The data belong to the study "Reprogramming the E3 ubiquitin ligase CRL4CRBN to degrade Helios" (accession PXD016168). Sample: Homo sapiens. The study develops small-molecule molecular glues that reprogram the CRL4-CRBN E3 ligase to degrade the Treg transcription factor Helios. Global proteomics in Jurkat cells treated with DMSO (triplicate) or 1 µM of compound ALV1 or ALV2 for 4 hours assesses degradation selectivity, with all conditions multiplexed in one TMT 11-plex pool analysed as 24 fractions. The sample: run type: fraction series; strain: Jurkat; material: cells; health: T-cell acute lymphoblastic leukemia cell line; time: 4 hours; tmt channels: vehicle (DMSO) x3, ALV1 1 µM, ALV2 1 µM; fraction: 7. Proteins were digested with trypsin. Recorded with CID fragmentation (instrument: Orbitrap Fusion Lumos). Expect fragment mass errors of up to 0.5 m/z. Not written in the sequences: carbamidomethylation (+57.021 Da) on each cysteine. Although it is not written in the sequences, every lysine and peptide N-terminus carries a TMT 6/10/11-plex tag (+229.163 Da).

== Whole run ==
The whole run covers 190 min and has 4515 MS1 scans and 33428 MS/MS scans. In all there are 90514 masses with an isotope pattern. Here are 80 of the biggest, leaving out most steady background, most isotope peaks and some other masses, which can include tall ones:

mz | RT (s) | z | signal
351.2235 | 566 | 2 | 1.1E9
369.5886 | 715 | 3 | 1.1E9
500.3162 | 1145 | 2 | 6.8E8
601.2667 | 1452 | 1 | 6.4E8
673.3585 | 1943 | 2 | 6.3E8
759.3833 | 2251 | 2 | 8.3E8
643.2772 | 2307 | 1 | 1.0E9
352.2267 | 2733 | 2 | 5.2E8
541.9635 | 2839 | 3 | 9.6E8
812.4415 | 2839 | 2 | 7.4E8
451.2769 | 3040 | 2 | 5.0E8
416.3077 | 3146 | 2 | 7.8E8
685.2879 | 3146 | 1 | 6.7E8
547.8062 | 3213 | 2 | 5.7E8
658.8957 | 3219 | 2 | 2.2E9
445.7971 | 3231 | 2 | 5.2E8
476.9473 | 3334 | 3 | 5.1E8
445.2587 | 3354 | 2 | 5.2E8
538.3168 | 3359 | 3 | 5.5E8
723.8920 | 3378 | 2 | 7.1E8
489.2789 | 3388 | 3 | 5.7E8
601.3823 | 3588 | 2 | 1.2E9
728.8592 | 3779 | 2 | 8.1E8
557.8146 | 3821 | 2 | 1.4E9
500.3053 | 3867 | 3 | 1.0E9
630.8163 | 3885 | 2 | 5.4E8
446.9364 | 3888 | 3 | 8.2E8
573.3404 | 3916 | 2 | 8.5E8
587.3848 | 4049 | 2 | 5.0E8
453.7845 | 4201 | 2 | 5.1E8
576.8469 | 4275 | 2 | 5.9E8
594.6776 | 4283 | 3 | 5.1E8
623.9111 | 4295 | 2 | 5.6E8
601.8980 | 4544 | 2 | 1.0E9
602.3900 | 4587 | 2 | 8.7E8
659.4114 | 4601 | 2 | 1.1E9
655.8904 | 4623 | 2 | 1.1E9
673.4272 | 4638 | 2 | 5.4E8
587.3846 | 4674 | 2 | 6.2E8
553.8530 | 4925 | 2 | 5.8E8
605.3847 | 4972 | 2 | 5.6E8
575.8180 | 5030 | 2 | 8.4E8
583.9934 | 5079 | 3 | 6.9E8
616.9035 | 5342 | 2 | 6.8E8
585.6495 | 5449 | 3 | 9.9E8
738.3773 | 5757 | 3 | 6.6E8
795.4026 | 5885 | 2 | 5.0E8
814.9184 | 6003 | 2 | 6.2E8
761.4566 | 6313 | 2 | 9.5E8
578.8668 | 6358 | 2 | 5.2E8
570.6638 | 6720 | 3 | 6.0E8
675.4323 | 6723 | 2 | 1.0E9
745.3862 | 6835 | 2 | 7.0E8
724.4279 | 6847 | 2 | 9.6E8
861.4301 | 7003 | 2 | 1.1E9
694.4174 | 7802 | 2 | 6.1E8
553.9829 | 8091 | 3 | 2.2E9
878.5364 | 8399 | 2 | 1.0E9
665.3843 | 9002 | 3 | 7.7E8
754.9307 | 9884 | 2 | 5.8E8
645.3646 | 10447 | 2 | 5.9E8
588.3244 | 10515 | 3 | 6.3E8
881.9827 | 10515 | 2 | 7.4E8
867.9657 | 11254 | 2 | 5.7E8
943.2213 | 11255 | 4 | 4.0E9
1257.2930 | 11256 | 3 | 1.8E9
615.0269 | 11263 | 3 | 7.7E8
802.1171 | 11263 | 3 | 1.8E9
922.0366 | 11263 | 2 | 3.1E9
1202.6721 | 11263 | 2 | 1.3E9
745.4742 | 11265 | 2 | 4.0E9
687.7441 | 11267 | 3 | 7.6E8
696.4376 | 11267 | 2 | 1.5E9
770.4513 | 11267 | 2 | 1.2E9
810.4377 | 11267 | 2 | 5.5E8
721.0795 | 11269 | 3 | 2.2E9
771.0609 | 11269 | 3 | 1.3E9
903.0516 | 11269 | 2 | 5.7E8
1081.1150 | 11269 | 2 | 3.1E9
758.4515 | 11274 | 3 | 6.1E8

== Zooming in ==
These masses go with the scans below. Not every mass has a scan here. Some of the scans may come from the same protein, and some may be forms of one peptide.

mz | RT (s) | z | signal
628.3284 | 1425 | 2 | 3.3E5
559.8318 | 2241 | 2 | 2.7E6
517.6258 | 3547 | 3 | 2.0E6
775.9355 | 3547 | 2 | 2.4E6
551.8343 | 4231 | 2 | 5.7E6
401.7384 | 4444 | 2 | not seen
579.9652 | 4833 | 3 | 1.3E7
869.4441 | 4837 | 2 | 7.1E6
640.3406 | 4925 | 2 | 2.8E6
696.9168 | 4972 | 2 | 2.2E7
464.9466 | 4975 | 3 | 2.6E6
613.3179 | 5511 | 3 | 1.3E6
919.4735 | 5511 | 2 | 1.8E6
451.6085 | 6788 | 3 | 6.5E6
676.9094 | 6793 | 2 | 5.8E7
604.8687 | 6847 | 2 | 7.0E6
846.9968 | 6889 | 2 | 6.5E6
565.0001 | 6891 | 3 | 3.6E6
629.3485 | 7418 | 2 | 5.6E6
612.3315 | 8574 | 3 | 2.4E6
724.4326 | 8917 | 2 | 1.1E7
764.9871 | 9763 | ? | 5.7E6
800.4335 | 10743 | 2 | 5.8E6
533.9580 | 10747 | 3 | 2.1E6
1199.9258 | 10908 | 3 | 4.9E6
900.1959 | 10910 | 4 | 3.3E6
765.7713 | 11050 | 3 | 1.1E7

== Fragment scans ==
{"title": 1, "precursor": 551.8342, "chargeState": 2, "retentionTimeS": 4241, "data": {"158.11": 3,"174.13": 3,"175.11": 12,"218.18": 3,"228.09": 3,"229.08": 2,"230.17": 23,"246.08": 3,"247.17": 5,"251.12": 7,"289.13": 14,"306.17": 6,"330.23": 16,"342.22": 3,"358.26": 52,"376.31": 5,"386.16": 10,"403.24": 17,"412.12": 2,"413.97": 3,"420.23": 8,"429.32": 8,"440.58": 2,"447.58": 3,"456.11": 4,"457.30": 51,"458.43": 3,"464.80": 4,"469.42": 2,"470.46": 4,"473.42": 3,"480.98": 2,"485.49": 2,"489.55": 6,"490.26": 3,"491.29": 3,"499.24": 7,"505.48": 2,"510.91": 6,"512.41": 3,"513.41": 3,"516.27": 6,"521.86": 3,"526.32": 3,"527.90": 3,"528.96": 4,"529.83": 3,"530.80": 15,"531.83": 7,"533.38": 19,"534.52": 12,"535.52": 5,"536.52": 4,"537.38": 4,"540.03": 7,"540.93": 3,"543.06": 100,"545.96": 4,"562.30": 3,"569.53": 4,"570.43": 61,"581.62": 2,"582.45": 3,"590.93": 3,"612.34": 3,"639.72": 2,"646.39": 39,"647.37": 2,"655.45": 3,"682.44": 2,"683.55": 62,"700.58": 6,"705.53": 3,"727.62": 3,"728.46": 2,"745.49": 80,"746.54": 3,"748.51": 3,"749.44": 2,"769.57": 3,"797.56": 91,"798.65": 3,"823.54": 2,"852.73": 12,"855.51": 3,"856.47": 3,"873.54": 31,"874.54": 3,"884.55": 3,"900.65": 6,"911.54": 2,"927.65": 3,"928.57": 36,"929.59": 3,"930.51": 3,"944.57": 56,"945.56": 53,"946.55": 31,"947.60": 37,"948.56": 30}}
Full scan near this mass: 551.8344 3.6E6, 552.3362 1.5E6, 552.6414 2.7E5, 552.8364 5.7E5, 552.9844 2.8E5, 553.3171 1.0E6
Assigned peaks: 175.11 y1 +R, 306.17 y2 +M, 420.23 y3 +N, 533.38 y4 +L, 646.39 y5 +L, 745.49 y6 +V, 358.26 b1 +Q, 457.30 b2 +V, 570.43 b3 +L, 683.55 b4 +L, 797.56 b5 +N, 928.57 b6 +M, 158.11 y1-NH3, 289.13 y2-NH3, 403.24 y3-NH3, 516.27 y4-NH3, 911.54 b6-NH3, 330.23 a1, 429.32 a2, 543.06 p-H2O^2+, 458.43 b2 13C, 647.37 y5 13C, 746.54 y6 13C, 798.65 b5 13C, 929.59 b6 13C
Proposed peptides: {"QVLLNMR": "99%"}
From: Tyrosine-protein phosphatase non-receptor type 2 (PTPN2, P17706)

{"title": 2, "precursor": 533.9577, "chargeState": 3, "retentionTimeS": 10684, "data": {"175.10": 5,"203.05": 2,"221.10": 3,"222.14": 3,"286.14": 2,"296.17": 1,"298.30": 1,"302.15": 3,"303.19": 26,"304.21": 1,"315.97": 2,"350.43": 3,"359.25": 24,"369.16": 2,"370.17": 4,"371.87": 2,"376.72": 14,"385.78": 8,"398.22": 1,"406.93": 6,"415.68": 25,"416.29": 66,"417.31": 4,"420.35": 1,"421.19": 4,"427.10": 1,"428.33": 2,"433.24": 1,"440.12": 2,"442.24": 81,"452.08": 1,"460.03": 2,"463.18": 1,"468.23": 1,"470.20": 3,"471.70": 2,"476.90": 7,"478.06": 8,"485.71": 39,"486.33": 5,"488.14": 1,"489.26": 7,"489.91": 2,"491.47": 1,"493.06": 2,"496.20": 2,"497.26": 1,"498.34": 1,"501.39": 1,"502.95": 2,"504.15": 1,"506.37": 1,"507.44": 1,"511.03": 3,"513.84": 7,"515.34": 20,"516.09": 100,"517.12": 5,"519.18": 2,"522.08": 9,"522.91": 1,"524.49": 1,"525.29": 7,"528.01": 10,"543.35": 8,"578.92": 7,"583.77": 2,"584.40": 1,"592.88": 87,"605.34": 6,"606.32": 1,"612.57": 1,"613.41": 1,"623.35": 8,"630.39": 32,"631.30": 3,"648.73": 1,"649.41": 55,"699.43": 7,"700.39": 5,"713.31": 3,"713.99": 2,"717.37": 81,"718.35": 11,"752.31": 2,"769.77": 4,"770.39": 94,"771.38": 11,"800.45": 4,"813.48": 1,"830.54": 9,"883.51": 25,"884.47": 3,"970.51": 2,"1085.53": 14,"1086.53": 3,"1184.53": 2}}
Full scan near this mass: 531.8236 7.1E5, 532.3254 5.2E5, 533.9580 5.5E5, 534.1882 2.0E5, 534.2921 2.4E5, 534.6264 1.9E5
Assigned peaks: 175.10 y1 +R, 303.19 y2 +Q, 416.29 y3 +L, 515.34 y4 +V, 630.39 y5 +D, 717.37 y6 +S, 359.25 y6^2+, 830.54 y7 +I, 415.68 y7^2+, 489.26 y8^2+ +F, 623.35 b3 +YET, 770.39 b4 +F, 385.78 b4^2+, 883.51 b5 +I, 442.24 b5^2+, 970.51 b6 +S, 485.71 b6^2+, 1085.53 b7 +D, 543.35 b7^2+, 1184.53 b8 +V, 592.88 b8^2+, 649.41 b9^2+ +L, 713.31 b10^2+ +Q, 286.14 y2-NH3, 699.43 y6-H2O, 605.34 b3-H2O, 752.31 b4-H2O, 476.90 b6-H2O^2+, 583.77 b8-H2O^2+, 528.01 p-H2O^3+, 417.31 y3 13C, 606.32 b3-H2O 13C, 631.30 y5 13C, 718.35 y6 13C, 771.38 b4 13C, 884.47 b5 13C, 1086.53 b7 13C
Proposed peptides: {"YETFISDVLQR": "99%"}
From: Protein UXT (UXT, Q9UBK9)

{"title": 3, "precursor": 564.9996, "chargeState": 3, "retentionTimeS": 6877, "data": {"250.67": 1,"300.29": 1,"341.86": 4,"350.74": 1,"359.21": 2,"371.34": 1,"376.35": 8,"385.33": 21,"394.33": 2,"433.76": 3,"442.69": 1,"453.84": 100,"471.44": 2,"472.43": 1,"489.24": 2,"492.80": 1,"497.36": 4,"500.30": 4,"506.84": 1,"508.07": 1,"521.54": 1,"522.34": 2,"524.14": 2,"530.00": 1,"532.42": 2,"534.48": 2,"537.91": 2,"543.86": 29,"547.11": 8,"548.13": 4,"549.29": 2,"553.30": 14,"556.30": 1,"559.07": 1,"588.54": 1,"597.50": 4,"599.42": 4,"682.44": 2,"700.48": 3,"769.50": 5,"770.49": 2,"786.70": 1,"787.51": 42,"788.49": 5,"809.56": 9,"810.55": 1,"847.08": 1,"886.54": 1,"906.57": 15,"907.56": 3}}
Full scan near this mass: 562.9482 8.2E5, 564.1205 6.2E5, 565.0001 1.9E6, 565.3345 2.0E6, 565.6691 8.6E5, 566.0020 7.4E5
Assigned peaks: 500.30 y4, 809.56 y7 +PIV, 906.57 y8 +P, 453.84 y8^2+, 497.36 y9^2+ +S, 700.48 b5, 787.51 b6 +S, 394.33 b6^2+, 597.50 b10^2+, 385.33 y3-H2O, 682.44 b5-H2O, 769.50 b6-H2O, 433.76 b7-H2O^2+, 770.49 b6-H2O 13C, 788.49 b6 13C, 810.55 y7 13C, 907.56 y8 13C
Proposed peptides: {"AGLQTSPPIVPLDR": "99%"}
From: Peroxisomal membrane protein PEX16 (PEX16, Q9Y5Y5)

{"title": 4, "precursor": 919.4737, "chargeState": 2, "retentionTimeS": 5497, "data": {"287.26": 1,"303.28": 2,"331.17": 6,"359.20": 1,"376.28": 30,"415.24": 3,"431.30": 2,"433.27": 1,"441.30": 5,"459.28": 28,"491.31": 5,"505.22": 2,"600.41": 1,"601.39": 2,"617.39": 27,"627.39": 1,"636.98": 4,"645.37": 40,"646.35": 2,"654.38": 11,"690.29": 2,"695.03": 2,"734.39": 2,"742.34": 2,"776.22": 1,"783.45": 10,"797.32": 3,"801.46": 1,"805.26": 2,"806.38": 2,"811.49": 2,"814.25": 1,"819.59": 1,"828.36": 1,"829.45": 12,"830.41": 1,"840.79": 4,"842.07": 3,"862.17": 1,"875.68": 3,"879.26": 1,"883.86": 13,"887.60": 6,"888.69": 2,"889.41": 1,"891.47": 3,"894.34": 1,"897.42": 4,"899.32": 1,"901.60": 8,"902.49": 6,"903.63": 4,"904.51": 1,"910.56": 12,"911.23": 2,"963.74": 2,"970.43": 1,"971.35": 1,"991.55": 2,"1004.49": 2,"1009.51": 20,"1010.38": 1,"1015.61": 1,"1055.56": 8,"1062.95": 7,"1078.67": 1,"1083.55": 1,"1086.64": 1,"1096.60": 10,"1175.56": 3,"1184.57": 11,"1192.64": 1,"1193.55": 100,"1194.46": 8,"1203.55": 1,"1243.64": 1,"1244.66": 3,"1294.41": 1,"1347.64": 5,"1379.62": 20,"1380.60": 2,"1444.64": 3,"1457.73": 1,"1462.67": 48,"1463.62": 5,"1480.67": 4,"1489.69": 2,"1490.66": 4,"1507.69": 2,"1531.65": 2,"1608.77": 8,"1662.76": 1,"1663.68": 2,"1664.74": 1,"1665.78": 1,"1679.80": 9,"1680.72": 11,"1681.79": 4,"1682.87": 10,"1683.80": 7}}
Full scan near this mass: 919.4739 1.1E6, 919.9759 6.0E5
Assigned peaks: 376.28 y1 +K, 491.31 y2 +D, 654.38 y3 +Y, 783.45 y4 +E, 1009.51 y6 +PE, 1096.60 y7 +S, 1193.55 y8 +P, 1379.62 y9 +W, 690.29 y9^2+, 1507.69 y10 +Q, 331.17 b1 +T, 459.28 b2 +Q, 645.37 b3 +W, 829.45 b5 +PS, 1055.56 b7 +PE, 1184.57 b8 +E, 1347.64 b9 +Y, 1462.67 b10 +D, 1175.56 y8-H2O, 1490.66 y10-NH3, 441.30 b2-H2O, 811.49 b5-H2O, 1444.64 b10-H2O, 431.30 a2, 617.39 a3, 910.56 p-H2O^2+, 646.35 b3 13C, 830.41 b5 13C, 1010.38 y6 13C, 1194.46 y8 13C, 1380.60 y9 13C, 1463.62 b10 13C
Proposed peptides: {"TQWPSPEEYDK": "99%"}
From: Zinc fingers and homeoboxes protein 1 (ZHX1, Q9UKY1)

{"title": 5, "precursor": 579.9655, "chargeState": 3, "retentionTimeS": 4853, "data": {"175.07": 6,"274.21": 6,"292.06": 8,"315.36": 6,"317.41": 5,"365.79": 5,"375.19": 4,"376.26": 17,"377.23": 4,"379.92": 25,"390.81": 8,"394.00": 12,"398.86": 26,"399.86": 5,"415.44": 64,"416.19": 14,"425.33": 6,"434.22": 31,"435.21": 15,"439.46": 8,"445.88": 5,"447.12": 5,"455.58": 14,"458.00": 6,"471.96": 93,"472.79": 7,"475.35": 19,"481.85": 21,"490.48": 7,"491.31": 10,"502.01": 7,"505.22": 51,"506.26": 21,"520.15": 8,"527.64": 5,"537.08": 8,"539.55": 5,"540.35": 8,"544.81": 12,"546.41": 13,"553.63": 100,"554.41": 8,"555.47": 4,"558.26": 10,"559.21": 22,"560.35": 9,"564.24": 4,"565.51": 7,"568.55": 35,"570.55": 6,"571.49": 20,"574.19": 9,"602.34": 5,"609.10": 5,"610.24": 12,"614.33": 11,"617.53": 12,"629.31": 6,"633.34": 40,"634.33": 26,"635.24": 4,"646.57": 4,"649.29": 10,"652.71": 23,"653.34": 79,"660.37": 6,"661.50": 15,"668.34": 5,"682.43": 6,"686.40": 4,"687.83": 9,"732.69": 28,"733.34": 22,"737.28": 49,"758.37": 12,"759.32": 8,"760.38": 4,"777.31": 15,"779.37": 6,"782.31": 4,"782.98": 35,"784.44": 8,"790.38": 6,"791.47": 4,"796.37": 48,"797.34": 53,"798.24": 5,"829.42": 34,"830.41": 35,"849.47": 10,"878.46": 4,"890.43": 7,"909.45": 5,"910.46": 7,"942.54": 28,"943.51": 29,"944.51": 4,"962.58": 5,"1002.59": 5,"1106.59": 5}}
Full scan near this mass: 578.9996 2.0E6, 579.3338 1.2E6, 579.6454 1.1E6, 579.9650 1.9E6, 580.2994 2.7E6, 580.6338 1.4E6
Assigned peaks: 175.07 y1 +R, 274.21 y2 +V, 434.22 y3 +C, 505.22 y4 +A, 633.34 y5 +Q, 796.37 y6 +Y, 398.86 y6^2+, 909.45 y7 +L, 455.58 y7^2+, 558.26 b3 +AQE, 629.31 b4 +A, 758.37 b5 +E, 829.42 b6 +A, 415.44 b6^2+, 942.54 b7 +L, 471.96 b7^2+, 553.63 b8^2+ +Y, 617.53 b9^2+ +Q, 652.71 b10^2+ +A, 733.34 b11^2+ +C, 416.19 y3-H2O, 779.37 y6-NH3, 546.41 y9-H2O^2+, 540.35 b3-H2O, 574.19 p-H2O^3+, 506.26 y4 13C
Proposed peptides: {"AQEAEALYQACVR": "99%"}
From: GEM-interacting protein (GMIP, Q9P107)

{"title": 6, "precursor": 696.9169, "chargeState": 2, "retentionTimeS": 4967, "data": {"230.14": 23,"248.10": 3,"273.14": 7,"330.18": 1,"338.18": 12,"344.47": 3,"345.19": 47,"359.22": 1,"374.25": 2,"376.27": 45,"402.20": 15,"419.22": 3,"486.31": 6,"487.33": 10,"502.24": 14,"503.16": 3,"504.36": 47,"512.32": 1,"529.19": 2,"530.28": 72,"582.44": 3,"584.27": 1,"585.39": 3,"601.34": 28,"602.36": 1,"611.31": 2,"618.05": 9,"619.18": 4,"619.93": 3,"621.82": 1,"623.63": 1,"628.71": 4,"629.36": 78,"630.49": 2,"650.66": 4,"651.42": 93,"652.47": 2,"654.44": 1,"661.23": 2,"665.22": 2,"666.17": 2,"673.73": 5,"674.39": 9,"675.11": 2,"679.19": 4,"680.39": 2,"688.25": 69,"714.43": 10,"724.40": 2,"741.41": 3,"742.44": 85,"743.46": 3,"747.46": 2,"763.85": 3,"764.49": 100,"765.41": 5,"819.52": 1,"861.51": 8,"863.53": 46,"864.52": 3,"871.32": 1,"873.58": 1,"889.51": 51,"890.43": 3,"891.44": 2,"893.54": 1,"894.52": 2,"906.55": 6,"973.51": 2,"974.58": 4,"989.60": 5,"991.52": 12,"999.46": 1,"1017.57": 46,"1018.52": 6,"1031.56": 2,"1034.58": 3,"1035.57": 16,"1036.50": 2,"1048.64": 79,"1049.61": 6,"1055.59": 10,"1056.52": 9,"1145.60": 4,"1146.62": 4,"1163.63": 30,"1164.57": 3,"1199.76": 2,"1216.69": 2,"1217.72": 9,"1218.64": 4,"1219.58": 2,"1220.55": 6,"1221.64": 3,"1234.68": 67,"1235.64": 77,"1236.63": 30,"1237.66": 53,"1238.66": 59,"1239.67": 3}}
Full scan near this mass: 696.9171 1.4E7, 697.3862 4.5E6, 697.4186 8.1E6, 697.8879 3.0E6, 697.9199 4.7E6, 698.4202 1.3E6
Assigned peaks: 376.27 y1 +K, 504.36 y2 +Q, 651.42 y3 +F, 764.49 y4 +L, 863.53 y5 +V, 991.52 y6 +Q, 1048.64 y7 +G, 345.19 b1 +D, 402.20 b2 +G, 530.28 b3 +Q, 629.36 b4 +V, 742.44 b5 +L, 889.51 b6 +F, 1017.57 b7 +Q, 486.31 y2-H2O, 487.33 y2-NH3, 974.58 y6-NH3, 1031.56 y7-NH3, 512.32 b3-H2O, 611.31 b4-H2O, 724.40 b5-H2O, 374.25 a2, 502.24 a3, 601.34 a4, 714.43 a5, 861.51 a6, 989.60 a7, 688.25 p-H2O^2+, 630.49 b4 13C, 652.47 y3 13C, 743.46 b5 13C, 765.41 y4 13C, 864.52 y5 13C, 890.43 b6 13C, 1018.52 b7 13C, 1049.61 y7 13C
Proposed peptides: {"DGQVLFQK": "99%"}
From: Ras association domain-containing protein 5 (RASSF5, Q8WWW0)

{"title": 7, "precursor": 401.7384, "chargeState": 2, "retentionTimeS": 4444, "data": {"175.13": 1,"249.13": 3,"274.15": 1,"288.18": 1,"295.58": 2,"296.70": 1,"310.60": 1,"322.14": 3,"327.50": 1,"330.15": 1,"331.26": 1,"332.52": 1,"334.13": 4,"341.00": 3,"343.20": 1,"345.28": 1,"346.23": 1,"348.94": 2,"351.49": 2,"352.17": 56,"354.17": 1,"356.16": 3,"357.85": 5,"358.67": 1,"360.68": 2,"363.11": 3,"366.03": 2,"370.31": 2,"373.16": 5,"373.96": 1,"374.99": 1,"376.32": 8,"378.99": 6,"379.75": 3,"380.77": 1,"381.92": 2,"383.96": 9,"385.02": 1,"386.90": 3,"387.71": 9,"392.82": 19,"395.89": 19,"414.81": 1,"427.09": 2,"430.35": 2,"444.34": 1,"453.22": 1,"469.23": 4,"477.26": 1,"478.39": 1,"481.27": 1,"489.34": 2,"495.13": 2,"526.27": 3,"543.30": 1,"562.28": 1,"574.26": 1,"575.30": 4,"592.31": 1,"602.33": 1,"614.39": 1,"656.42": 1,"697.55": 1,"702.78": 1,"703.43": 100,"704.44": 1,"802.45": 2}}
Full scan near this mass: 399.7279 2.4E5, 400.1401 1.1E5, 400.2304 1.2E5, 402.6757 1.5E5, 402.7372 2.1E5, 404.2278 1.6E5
Assigned peaks: none
Proposed peptides: not identified

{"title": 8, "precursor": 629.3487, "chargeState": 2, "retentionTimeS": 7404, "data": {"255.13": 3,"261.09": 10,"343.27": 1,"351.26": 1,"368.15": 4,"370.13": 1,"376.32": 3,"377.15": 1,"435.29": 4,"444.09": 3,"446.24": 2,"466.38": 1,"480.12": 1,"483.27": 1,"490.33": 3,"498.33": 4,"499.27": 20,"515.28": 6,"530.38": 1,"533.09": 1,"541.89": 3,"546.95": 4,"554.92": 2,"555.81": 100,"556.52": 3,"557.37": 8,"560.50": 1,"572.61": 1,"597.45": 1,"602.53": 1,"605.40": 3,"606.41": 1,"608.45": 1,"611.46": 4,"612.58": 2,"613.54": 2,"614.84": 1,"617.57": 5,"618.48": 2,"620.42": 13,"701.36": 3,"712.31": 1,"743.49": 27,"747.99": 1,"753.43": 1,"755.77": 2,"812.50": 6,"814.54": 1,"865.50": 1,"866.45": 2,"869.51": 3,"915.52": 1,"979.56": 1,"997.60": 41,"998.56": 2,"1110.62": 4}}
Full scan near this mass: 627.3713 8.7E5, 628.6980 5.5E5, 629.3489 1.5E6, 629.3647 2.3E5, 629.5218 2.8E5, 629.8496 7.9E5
Assigned peaks: none
Proposed peptides: not identified

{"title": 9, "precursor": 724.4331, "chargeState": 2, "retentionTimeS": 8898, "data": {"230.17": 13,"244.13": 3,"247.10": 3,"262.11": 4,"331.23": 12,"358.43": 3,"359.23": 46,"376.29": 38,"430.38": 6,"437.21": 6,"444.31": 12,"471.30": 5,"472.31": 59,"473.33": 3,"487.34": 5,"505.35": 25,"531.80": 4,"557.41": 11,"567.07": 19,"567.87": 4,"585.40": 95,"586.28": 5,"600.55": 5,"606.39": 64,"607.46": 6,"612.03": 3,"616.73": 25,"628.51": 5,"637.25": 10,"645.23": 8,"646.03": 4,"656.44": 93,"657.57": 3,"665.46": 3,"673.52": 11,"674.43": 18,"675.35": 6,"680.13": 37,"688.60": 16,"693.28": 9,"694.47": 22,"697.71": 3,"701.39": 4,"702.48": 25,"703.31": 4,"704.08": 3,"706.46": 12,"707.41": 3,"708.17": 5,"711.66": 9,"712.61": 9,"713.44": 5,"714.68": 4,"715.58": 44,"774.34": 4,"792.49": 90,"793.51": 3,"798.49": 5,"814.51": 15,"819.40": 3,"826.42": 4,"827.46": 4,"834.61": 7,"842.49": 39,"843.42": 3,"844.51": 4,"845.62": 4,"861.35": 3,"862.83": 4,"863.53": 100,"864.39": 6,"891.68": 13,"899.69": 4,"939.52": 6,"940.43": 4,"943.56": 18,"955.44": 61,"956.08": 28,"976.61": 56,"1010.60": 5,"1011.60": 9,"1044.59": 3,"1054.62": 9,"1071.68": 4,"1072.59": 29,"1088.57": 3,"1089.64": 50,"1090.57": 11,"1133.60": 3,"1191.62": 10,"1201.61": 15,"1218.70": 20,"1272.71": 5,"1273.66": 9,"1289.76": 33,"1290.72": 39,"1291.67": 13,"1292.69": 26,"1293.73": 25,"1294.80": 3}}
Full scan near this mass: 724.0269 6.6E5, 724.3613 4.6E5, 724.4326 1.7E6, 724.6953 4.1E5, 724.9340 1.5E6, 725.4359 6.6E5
Assigned peaks: 376.29 y1 +K, 505.35 y2 +E, 606.39 y3 +T, 792.49 y4 +W, 863.53 y5 +A, 976.61 y6 +L, 1089.64 y7 +L, 359.23 b1 +E, 472.31 b2 +L, 585.40 b3 +L, 656.44 b4 +A, 842.49 b5 +W, 943.56 b6 +T, 1072.59 b7 +E, 487.34 y2-H2O, 1071.68 y7-H2O, 1054.62 b7-H2O, 331.23 a1, 444.31 a2, 557.41 a3, 814.51 a5, 1044.59 a7, 715.58 p-H2O^2+, 473.33 b2 13C, 586.28 b3 13C, 607.46 y3 13C, 657.57 b4 13C, 793.51 y4 13C, 843.42 b5 13C, 864.39 y5 13C, 1090.57 y7 13C
Proposed peptides: {"ELLAWTEK": "99%"}
From: GEM-interacting protein (GMIP, Q9P107)

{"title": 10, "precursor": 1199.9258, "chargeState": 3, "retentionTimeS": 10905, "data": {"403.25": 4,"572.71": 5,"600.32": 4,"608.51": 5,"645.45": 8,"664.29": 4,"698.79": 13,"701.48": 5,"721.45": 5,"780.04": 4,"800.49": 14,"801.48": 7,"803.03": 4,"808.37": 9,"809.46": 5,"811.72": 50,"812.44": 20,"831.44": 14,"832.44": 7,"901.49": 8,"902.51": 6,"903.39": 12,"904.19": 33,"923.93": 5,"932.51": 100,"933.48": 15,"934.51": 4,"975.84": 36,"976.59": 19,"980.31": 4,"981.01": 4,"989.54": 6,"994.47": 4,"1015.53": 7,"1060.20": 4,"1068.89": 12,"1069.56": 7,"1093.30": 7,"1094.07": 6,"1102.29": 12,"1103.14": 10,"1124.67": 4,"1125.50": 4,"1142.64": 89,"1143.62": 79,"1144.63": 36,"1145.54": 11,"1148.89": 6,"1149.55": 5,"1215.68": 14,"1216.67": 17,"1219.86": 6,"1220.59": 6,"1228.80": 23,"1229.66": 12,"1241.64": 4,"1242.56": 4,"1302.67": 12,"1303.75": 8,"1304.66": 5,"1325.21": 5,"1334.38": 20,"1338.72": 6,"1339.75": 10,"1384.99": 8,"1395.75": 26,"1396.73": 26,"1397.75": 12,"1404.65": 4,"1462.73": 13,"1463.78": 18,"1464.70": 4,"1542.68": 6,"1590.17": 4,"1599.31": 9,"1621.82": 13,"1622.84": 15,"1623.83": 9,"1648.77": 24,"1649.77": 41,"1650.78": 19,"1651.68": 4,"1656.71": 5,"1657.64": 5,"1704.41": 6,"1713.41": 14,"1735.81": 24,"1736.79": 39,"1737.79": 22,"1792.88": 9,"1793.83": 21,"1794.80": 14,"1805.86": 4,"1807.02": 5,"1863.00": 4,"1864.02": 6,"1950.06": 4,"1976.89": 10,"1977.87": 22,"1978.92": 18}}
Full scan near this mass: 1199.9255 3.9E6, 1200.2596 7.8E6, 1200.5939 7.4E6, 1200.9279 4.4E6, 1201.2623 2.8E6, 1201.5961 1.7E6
Assigned peaks: 403.25 y3 +DLR, 645.45 y5 +EL, 831.44 y7 +GE, 932.51 y8 +T, 1142.64 y10 +PL, 1241.64 y11 +V, 1338.72 y12 +P, 1395.75 y13 +G, 1621.82 y15 +PE, 811.72 y15^2+, 1805.86 y17 +PS, 903.39 y17^2+, 1863.00 y18 +G, 1950.06 y19 +S, 975.84 y19^2+, 1068.89 y20^2+ +W, 600.32 b4, 701.48 b5 +T, 800.49 b6 +V, 901.49 b7 +T, 1015.53 b8 +N, 1215.68 b10 +EA, 1302.67 b11 +S, 1462.73 b12 +C, 1648.77 b13 +W, 1735.81 b14 +S, 1792.88 b15 +G, 1976.89 b17 +PS, 1102.29 b19^2+ +PE, 1228.80 b22^2+ +GPV, 1124.67 y10-H2O, 1125.50 y10-NH3, 801.48 b6 13C, 832.44 y7 13C, 902.51 b7 13C, 933.48 y8 13C, 1143.62 y10 13C, 1303.75 b11 13C, 1396.73 y13 13C, 1622.84 y15 13C, 1807.02 y17 13C, 1864.02 y18 13C
Proposed peptides: {"TPTATVTNEASCWSGPSPEGPVPLTGEELDLR": "99%"}
From: GEM-interacting protein (GMIP, Q9P107)

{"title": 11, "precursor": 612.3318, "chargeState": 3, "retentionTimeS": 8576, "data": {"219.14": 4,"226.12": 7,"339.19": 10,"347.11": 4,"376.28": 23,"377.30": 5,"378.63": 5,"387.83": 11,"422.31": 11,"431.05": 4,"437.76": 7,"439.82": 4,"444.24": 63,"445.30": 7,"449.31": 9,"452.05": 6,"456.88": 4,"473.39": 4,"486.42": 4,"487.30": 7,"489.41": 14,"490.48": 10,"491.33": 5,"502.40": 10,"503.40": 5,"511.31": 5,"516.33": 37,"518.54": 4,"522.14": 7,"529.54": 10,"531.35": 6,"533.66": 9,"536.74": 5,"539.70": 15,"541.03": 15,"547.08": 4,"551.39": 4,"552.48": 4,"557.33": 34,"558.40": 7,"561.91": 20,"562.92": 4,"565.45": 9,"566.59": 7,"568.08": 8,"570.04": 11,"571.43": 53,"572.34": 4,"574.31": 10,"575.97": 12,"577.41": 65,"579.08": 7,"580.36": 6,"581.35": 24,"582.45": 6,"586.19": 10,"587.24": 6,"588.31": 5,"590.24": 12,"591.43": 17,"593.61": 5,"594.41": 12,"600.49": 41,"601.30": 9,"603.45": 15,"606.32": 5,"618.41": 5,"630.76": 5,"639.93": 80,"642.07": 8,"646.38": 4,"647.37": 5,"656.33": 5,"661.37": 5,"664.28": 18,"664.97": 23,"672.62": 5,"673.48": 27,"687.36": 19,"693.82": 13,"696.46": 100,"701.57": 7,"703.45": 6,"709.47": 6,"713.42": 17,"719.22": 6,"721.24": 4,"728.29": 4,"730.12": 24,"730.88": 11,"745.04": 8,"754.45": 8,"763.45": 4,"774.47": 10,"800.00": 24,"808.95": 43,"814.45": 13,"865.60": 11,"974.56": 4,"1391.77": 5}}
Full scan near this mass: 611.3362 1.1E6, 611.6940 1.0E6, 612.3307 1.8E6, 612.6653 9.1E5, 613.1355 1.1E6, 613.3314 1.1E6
Assigned peaks: 219.14 y2 +LS, 347.11 y3 +Q, 444.24 y4 +P, 557.33 y5 +L, 656.33 y6 +V, 713.42 y7 +G, 814.45 y8 +T, 974.56 y9 +C, 574.31 b4, 673.48 b5 +V, 774.47 b6 +T, 387.83 b6^2+, 511.31 b8^2+ +SC, 561.91 b9^2+ +T, 590.24 b10^2+ +G, 639.93 b11^2+ +V, 1391.77 b12 +L, 696.46 b12^2+, 745.04 b13^2+ +P, 808.95 b14^2+ +Q, 865.60 b15^2+ +L, 502.40 b8-H2O^2+, 581.35 b10-H2O^2+, 687.36 b12-H2O^2+, 800.00 b14-H2O^2+, 445.30 y4 13C, 558.40 y5 13C
Proposed peptides: {"TSGVVTSCTGVLPQLS": "99%"}
From: DNA replication licensing factor MCM2 (MCM2, P49736)

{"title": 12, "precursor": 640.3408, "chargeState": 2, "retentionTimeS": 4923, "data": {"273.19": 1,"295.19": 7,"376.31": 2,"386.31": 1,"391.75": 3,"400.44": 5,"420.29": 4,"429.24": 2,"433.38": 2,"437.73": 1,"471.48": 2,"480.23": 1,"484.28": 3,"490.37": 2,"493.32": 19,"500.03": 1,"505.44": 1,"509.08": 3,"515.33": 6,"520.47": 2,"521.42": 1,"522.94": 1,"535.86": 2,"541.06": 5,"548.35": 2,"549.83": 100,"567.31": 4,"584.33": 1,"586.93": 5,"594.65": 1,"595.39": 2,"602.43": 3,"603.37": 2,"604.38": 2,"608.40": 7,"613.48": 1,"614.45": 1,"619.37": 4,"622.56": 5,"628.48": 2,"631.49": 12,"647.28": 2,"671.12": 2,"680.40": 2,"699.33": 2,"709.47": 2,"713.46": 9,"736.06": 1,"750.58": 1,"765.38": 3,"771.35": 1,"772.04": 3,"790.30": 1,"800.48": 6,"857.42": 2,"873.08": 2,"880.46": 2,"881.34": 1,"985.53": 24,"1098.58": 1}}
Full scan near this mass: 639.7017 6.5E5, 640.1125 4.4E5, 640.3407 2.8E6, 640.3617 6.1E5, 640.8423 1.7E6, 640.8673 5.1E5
Assigned peaks: 295.19 y2 +LY, 567.31 y5 +SGQ, 765.38 y7 +PT, 880.46 y8 +D, 400.44 b2 +AV, 515.33 b3 +D, 713.46 b5 +PT, 800.48 b6 +S, 985.53 b8 +GQ, 631.49 p-H2O^2+, 881.34 y8 13C
Proposed peptides: {"AVDPTSGQLY": "99%"}
From: Nuclear pore membrane glycoprotein 210 (NUP210, Q8TEM1)

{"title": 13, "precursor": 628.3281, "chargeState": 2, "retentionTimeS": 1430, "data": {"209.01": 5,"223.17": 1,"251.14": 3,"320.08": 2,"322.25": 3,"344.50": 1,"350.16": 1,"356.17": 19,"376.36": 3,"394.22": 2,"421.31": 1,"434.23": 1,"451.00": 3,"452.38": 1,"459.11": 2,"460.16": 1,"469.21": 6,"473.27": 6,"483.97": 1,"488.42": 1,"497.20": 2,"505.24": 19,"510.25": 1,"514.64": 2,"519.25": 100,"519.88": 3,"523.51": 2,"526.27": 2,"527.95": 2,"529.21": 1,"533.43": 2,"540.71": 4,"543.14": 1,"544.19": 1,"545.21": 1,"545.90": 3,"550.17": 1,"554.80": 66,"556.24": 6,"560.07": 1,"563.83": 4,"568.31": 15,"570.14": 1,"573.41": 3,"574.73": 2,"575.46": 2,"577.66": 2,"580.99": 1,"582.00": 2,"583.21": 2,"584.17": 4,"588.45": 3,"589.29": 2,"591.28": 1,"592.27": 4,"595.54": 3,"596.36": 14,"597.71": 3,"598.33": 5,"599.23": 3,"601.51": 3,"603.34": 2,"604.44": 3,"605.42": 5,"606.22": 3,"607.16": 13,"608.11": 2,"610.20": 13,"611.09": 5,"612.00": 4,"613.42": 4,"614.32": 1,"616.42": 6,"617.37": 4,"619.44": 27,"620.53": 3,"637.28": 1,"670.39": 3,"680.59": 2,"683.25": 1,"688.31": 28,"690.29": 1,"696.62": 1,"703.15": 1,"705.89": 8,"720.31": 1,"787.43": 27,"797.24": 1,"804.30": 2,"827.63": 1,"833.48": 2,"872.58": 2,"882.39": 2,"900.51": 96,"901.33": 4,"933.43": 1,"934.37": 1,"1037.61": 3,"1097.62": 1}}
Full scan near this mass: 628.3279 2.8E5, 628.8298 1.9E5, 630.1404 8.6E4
Assigned peaks: 356.17 y3 +HAE, 469.21 y4 +L, 568.31 y5 +V, 573.41 b3 +TQN, 688.31 b4 +D, 787.43 b5 +V, 900.51 b6 +L, 1037.61 b7 +H, 519.25 b7^2+, 554.80 b8^2+ +A, 556.24 b3-NH3, 670.39 b4-H2O, 619.44 p-H2O^2+, 901.33 b6 13C
Proposed peptides: {"TQNDVLHAE": "99%"}
From: Radixin (RDX, P35241)

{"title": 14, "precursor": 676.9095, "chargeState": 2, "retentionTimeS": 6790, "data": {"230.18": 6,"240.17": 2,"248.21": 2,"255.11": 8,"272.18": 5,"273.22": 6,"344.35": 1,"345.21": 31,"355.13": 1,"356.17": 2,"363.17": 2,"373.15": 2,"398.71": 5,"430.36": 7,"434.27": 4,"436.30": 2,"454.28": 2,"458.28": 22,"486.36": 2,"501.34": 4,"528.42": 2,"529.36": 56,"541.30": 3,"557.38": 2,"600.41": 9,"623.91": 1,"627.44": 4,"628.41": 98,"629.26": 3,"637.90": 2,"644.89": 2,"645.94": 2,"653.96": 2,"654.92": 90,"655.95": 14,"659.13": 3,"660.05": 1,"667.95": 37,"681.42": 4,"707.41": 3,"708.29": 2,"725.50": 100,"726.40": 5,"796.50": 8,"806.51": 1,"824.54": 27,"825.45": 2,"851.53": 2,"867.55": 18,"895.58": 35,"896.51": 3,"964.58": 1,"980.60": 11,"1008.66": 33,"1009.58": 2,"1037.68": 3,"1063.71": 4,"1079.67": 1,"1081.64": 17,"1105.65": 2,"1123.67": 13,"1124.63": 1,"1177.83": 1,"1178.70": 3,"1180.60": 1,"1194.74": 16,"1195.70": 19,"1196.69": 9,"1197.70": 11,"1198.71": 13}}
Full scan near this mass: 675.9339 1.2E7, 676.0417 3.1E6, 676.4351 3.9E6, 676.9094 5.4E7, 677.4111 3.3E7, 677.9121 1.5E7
Assigned peaks: 272.18 y2 +PR, 486.36 y4 +LT, 557.38 y5 +A, 725.50 y7 +PA, 824.54 y8 +V, 895.58 y9 +A, 1008.66 y10 +L, 345.21 b1 +D, 458.28 b2 +L, 529.36 b3 +A, 796.50 b6 +VPA, 867.55 b7 +A, 980.60 b8 +L, 1081.64 b9 +T, 1178.70 b10 +P, 255.11 y2-NH3, 1063.71 b9-H2O, 430.36 a2, 501.34 a3, 600.41 a4, 628.41 y6 or b4, 667.95 p-H2O^2+, 726.40 y7 13C, 825.45 y8 13C, 896.51 y9 13C, 1009.58 y10 13C
Proposed peptides: {"DLAVPAALTPR": "99%"}
From: Nuclear pore membrane glycoprotein 210 (NUP210, Q8TEM1)

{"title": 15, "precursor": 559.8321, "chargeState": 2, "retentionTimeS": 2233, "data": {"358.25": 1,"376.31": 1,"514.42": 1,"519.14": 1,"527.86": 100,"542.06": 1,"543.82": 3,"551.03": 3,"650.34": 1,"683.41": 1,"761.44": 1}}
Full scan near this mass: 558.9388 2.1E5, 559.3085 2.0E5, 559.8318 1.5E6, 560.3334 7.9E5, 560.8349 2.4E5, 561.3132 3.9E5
Assigned peaks: 551.03 p-H2O^2+
Proposed peptides: {"QVLLNM(+15.99)R": "90%"}
From: Tyrosine-protein phosphatase non-receptor type 2 (PTPN2, P17706)

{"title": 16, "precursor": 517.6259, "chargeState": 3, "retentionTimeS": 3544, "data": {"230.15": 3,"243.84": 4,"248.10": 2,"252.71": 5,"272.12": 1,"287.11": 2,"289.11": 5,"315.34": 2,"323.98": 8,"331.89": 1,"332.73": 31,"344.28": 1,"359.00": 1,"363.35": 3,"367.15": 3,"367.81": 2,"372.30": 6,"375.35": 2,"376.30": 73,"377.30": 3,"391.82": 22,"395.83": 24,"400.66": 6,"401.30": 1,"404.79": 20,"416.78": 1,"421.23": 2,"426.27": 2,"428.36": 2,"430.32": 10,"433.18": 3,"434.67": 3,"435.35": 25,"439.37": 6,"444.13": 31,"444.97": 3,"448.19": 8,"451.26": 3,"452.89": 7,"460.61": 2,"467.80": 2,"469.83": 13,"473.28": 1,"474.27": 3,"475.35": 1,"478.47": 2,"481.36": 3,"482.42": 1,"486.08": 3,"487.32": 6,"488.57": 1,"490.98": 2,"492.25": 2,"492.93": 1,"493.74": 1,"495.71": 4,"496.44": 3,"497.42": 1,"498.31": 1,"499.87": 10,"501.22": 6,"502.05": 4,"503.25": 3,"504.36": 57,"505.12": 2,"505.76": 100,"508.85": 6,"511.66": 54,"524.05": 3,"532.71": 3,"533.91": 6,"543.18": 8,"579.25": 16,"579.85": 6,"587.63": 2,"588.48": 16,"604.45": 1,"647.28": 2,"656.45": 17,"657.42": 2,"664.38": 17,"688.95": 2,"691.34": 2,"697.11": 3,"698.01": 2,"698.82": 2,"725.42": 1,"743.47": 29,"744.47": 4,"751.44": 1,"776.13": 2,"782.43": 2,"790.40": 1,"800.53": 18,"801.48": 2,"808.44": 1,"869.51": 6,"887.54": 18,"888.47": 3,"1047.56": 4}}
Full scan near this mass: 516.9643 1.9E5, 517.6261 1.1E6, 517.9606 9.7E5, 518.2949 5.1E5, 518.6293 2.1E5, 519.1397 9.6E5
Assigned peaks: 376.30 y1 +K, 504.36 y2 +Q, 252.71 y2^2+, 664.38 y3 +C, 332.73 y3^2+, 404.79 y5^2+ +GS, 448.19 y6^2+ +S, 656.45 b4, 743.47 b5 +S, 372.30 b5^2+, 800.53 b6 +G, 887.54 b7 +S, 444.13 b7^2+, 1047.56 b8 +C, 588.48 b9^2+ +Q, 487.32 y2-NH3, 395.83 y5-H2O^2+, 391.82 b6-H2O^2+, 869.51 b7-H2O, 435.35 b7-H2O^2+, 579.25 b9-H2O^2+, 511.66 p-H2O^3+, 377.30 y1 13C, 657.42 b4 13C, 744.47 b5 13C, 801.48 b6 13C, 888.47 b7 13C
Proposed peptides: {"VVDLSGSCQK": "99%"}
From: Homologous recombination OB-fold protein (HROB, Q8N3J3)

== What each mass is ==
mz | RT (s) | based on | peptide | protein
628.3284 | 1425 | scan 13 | TQNDVLHAE | RDX
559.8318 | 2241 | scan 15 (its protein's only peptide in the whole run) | QVLLNM(+15.99)R | PTPN2 (rests on one peptide)
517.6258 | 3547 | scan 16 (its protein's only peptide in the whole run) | VVDLSGSCQK | HROB (rests on one peptide)
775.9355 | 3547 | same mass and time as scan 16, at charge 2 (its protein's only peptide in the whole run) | VVDLSGSCQK | HROB (rests on one peptide)
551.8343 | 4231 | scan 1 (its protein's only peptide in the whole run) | QVLLNMR | PTPN2 (rests on one peptide)
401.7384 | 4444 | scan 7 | unlabelled | -
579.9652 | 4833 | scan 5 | AQEAEALYQACVR | GMIP
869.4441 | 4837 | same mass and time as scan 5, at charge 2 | AQEAEALYQACVR | GMIP
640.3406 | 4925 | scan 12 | AVDPTSGQLY | NUP210
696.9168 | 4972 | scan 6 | DGQVLFQK | RASSF5
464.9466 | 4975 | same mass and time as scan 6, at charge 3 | DGQVLFQK | RASSF5
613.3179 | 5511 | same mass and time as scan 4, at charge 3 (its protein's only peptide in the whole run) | TQWPSPEEYDK | ZHX1 (rests on one peptide)
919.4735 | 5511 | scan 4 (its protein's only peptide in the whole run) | TQWPSPEEYDK | ZHX1 (rests on one peptide)
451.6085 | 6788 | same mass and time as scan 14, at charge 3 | DLAVPAALTPR | NUP210
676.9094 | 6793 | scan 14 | DLAVPAALTPR | NUP210
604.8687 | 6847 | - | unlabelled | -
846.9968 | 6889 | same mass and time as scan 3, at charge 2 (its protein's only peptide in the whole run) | AGLQTSPPIVPLDR | PEX16 (rests on one peptide)
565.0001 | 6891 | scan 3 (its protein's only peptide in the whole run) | AGLQTSPPIVPLDR | PEX16 (rests on one peptide)
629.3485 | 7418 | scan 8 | unlabelled | -
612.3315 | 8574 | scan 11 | TSGVVTSCTGVLPQLS | MCM2
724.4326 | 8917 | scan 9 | ELLAWTEK | GMIP
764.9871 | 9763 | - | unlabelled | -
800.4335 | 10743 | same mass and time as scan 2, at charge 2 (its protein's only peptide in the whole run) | YETFISDVLQR | UXT (rests on one peptide)
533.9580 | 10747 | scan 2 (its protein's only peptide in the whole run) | YETFISDVLQR | UXT (rests on one peptide)
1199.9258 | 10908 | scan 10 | TPTATVTNEASCWSGPSPEGPVPLTGEELDLR | GMIP
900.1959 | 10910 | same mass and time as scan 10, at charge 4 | TPTATVTNEASCWSGPSPEGPVPLTGEELDLR | GMIP
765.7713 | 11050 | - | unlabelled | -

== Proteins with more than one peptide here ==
- Scans 5, 9 and 10: 3 peptides of GEM-interacting protein (GMIP, Q9P107). These scans cover residues 55-86, 110-117 and 264-276 of its 970 residues.
- Scans 12 and 14: 2 peptides of Nuclear pore membrane glycoprotein 210 (NUP210, Q8TEM1). These scans cover residues 1259-1268 and 1836-1846 of its 1887 residues.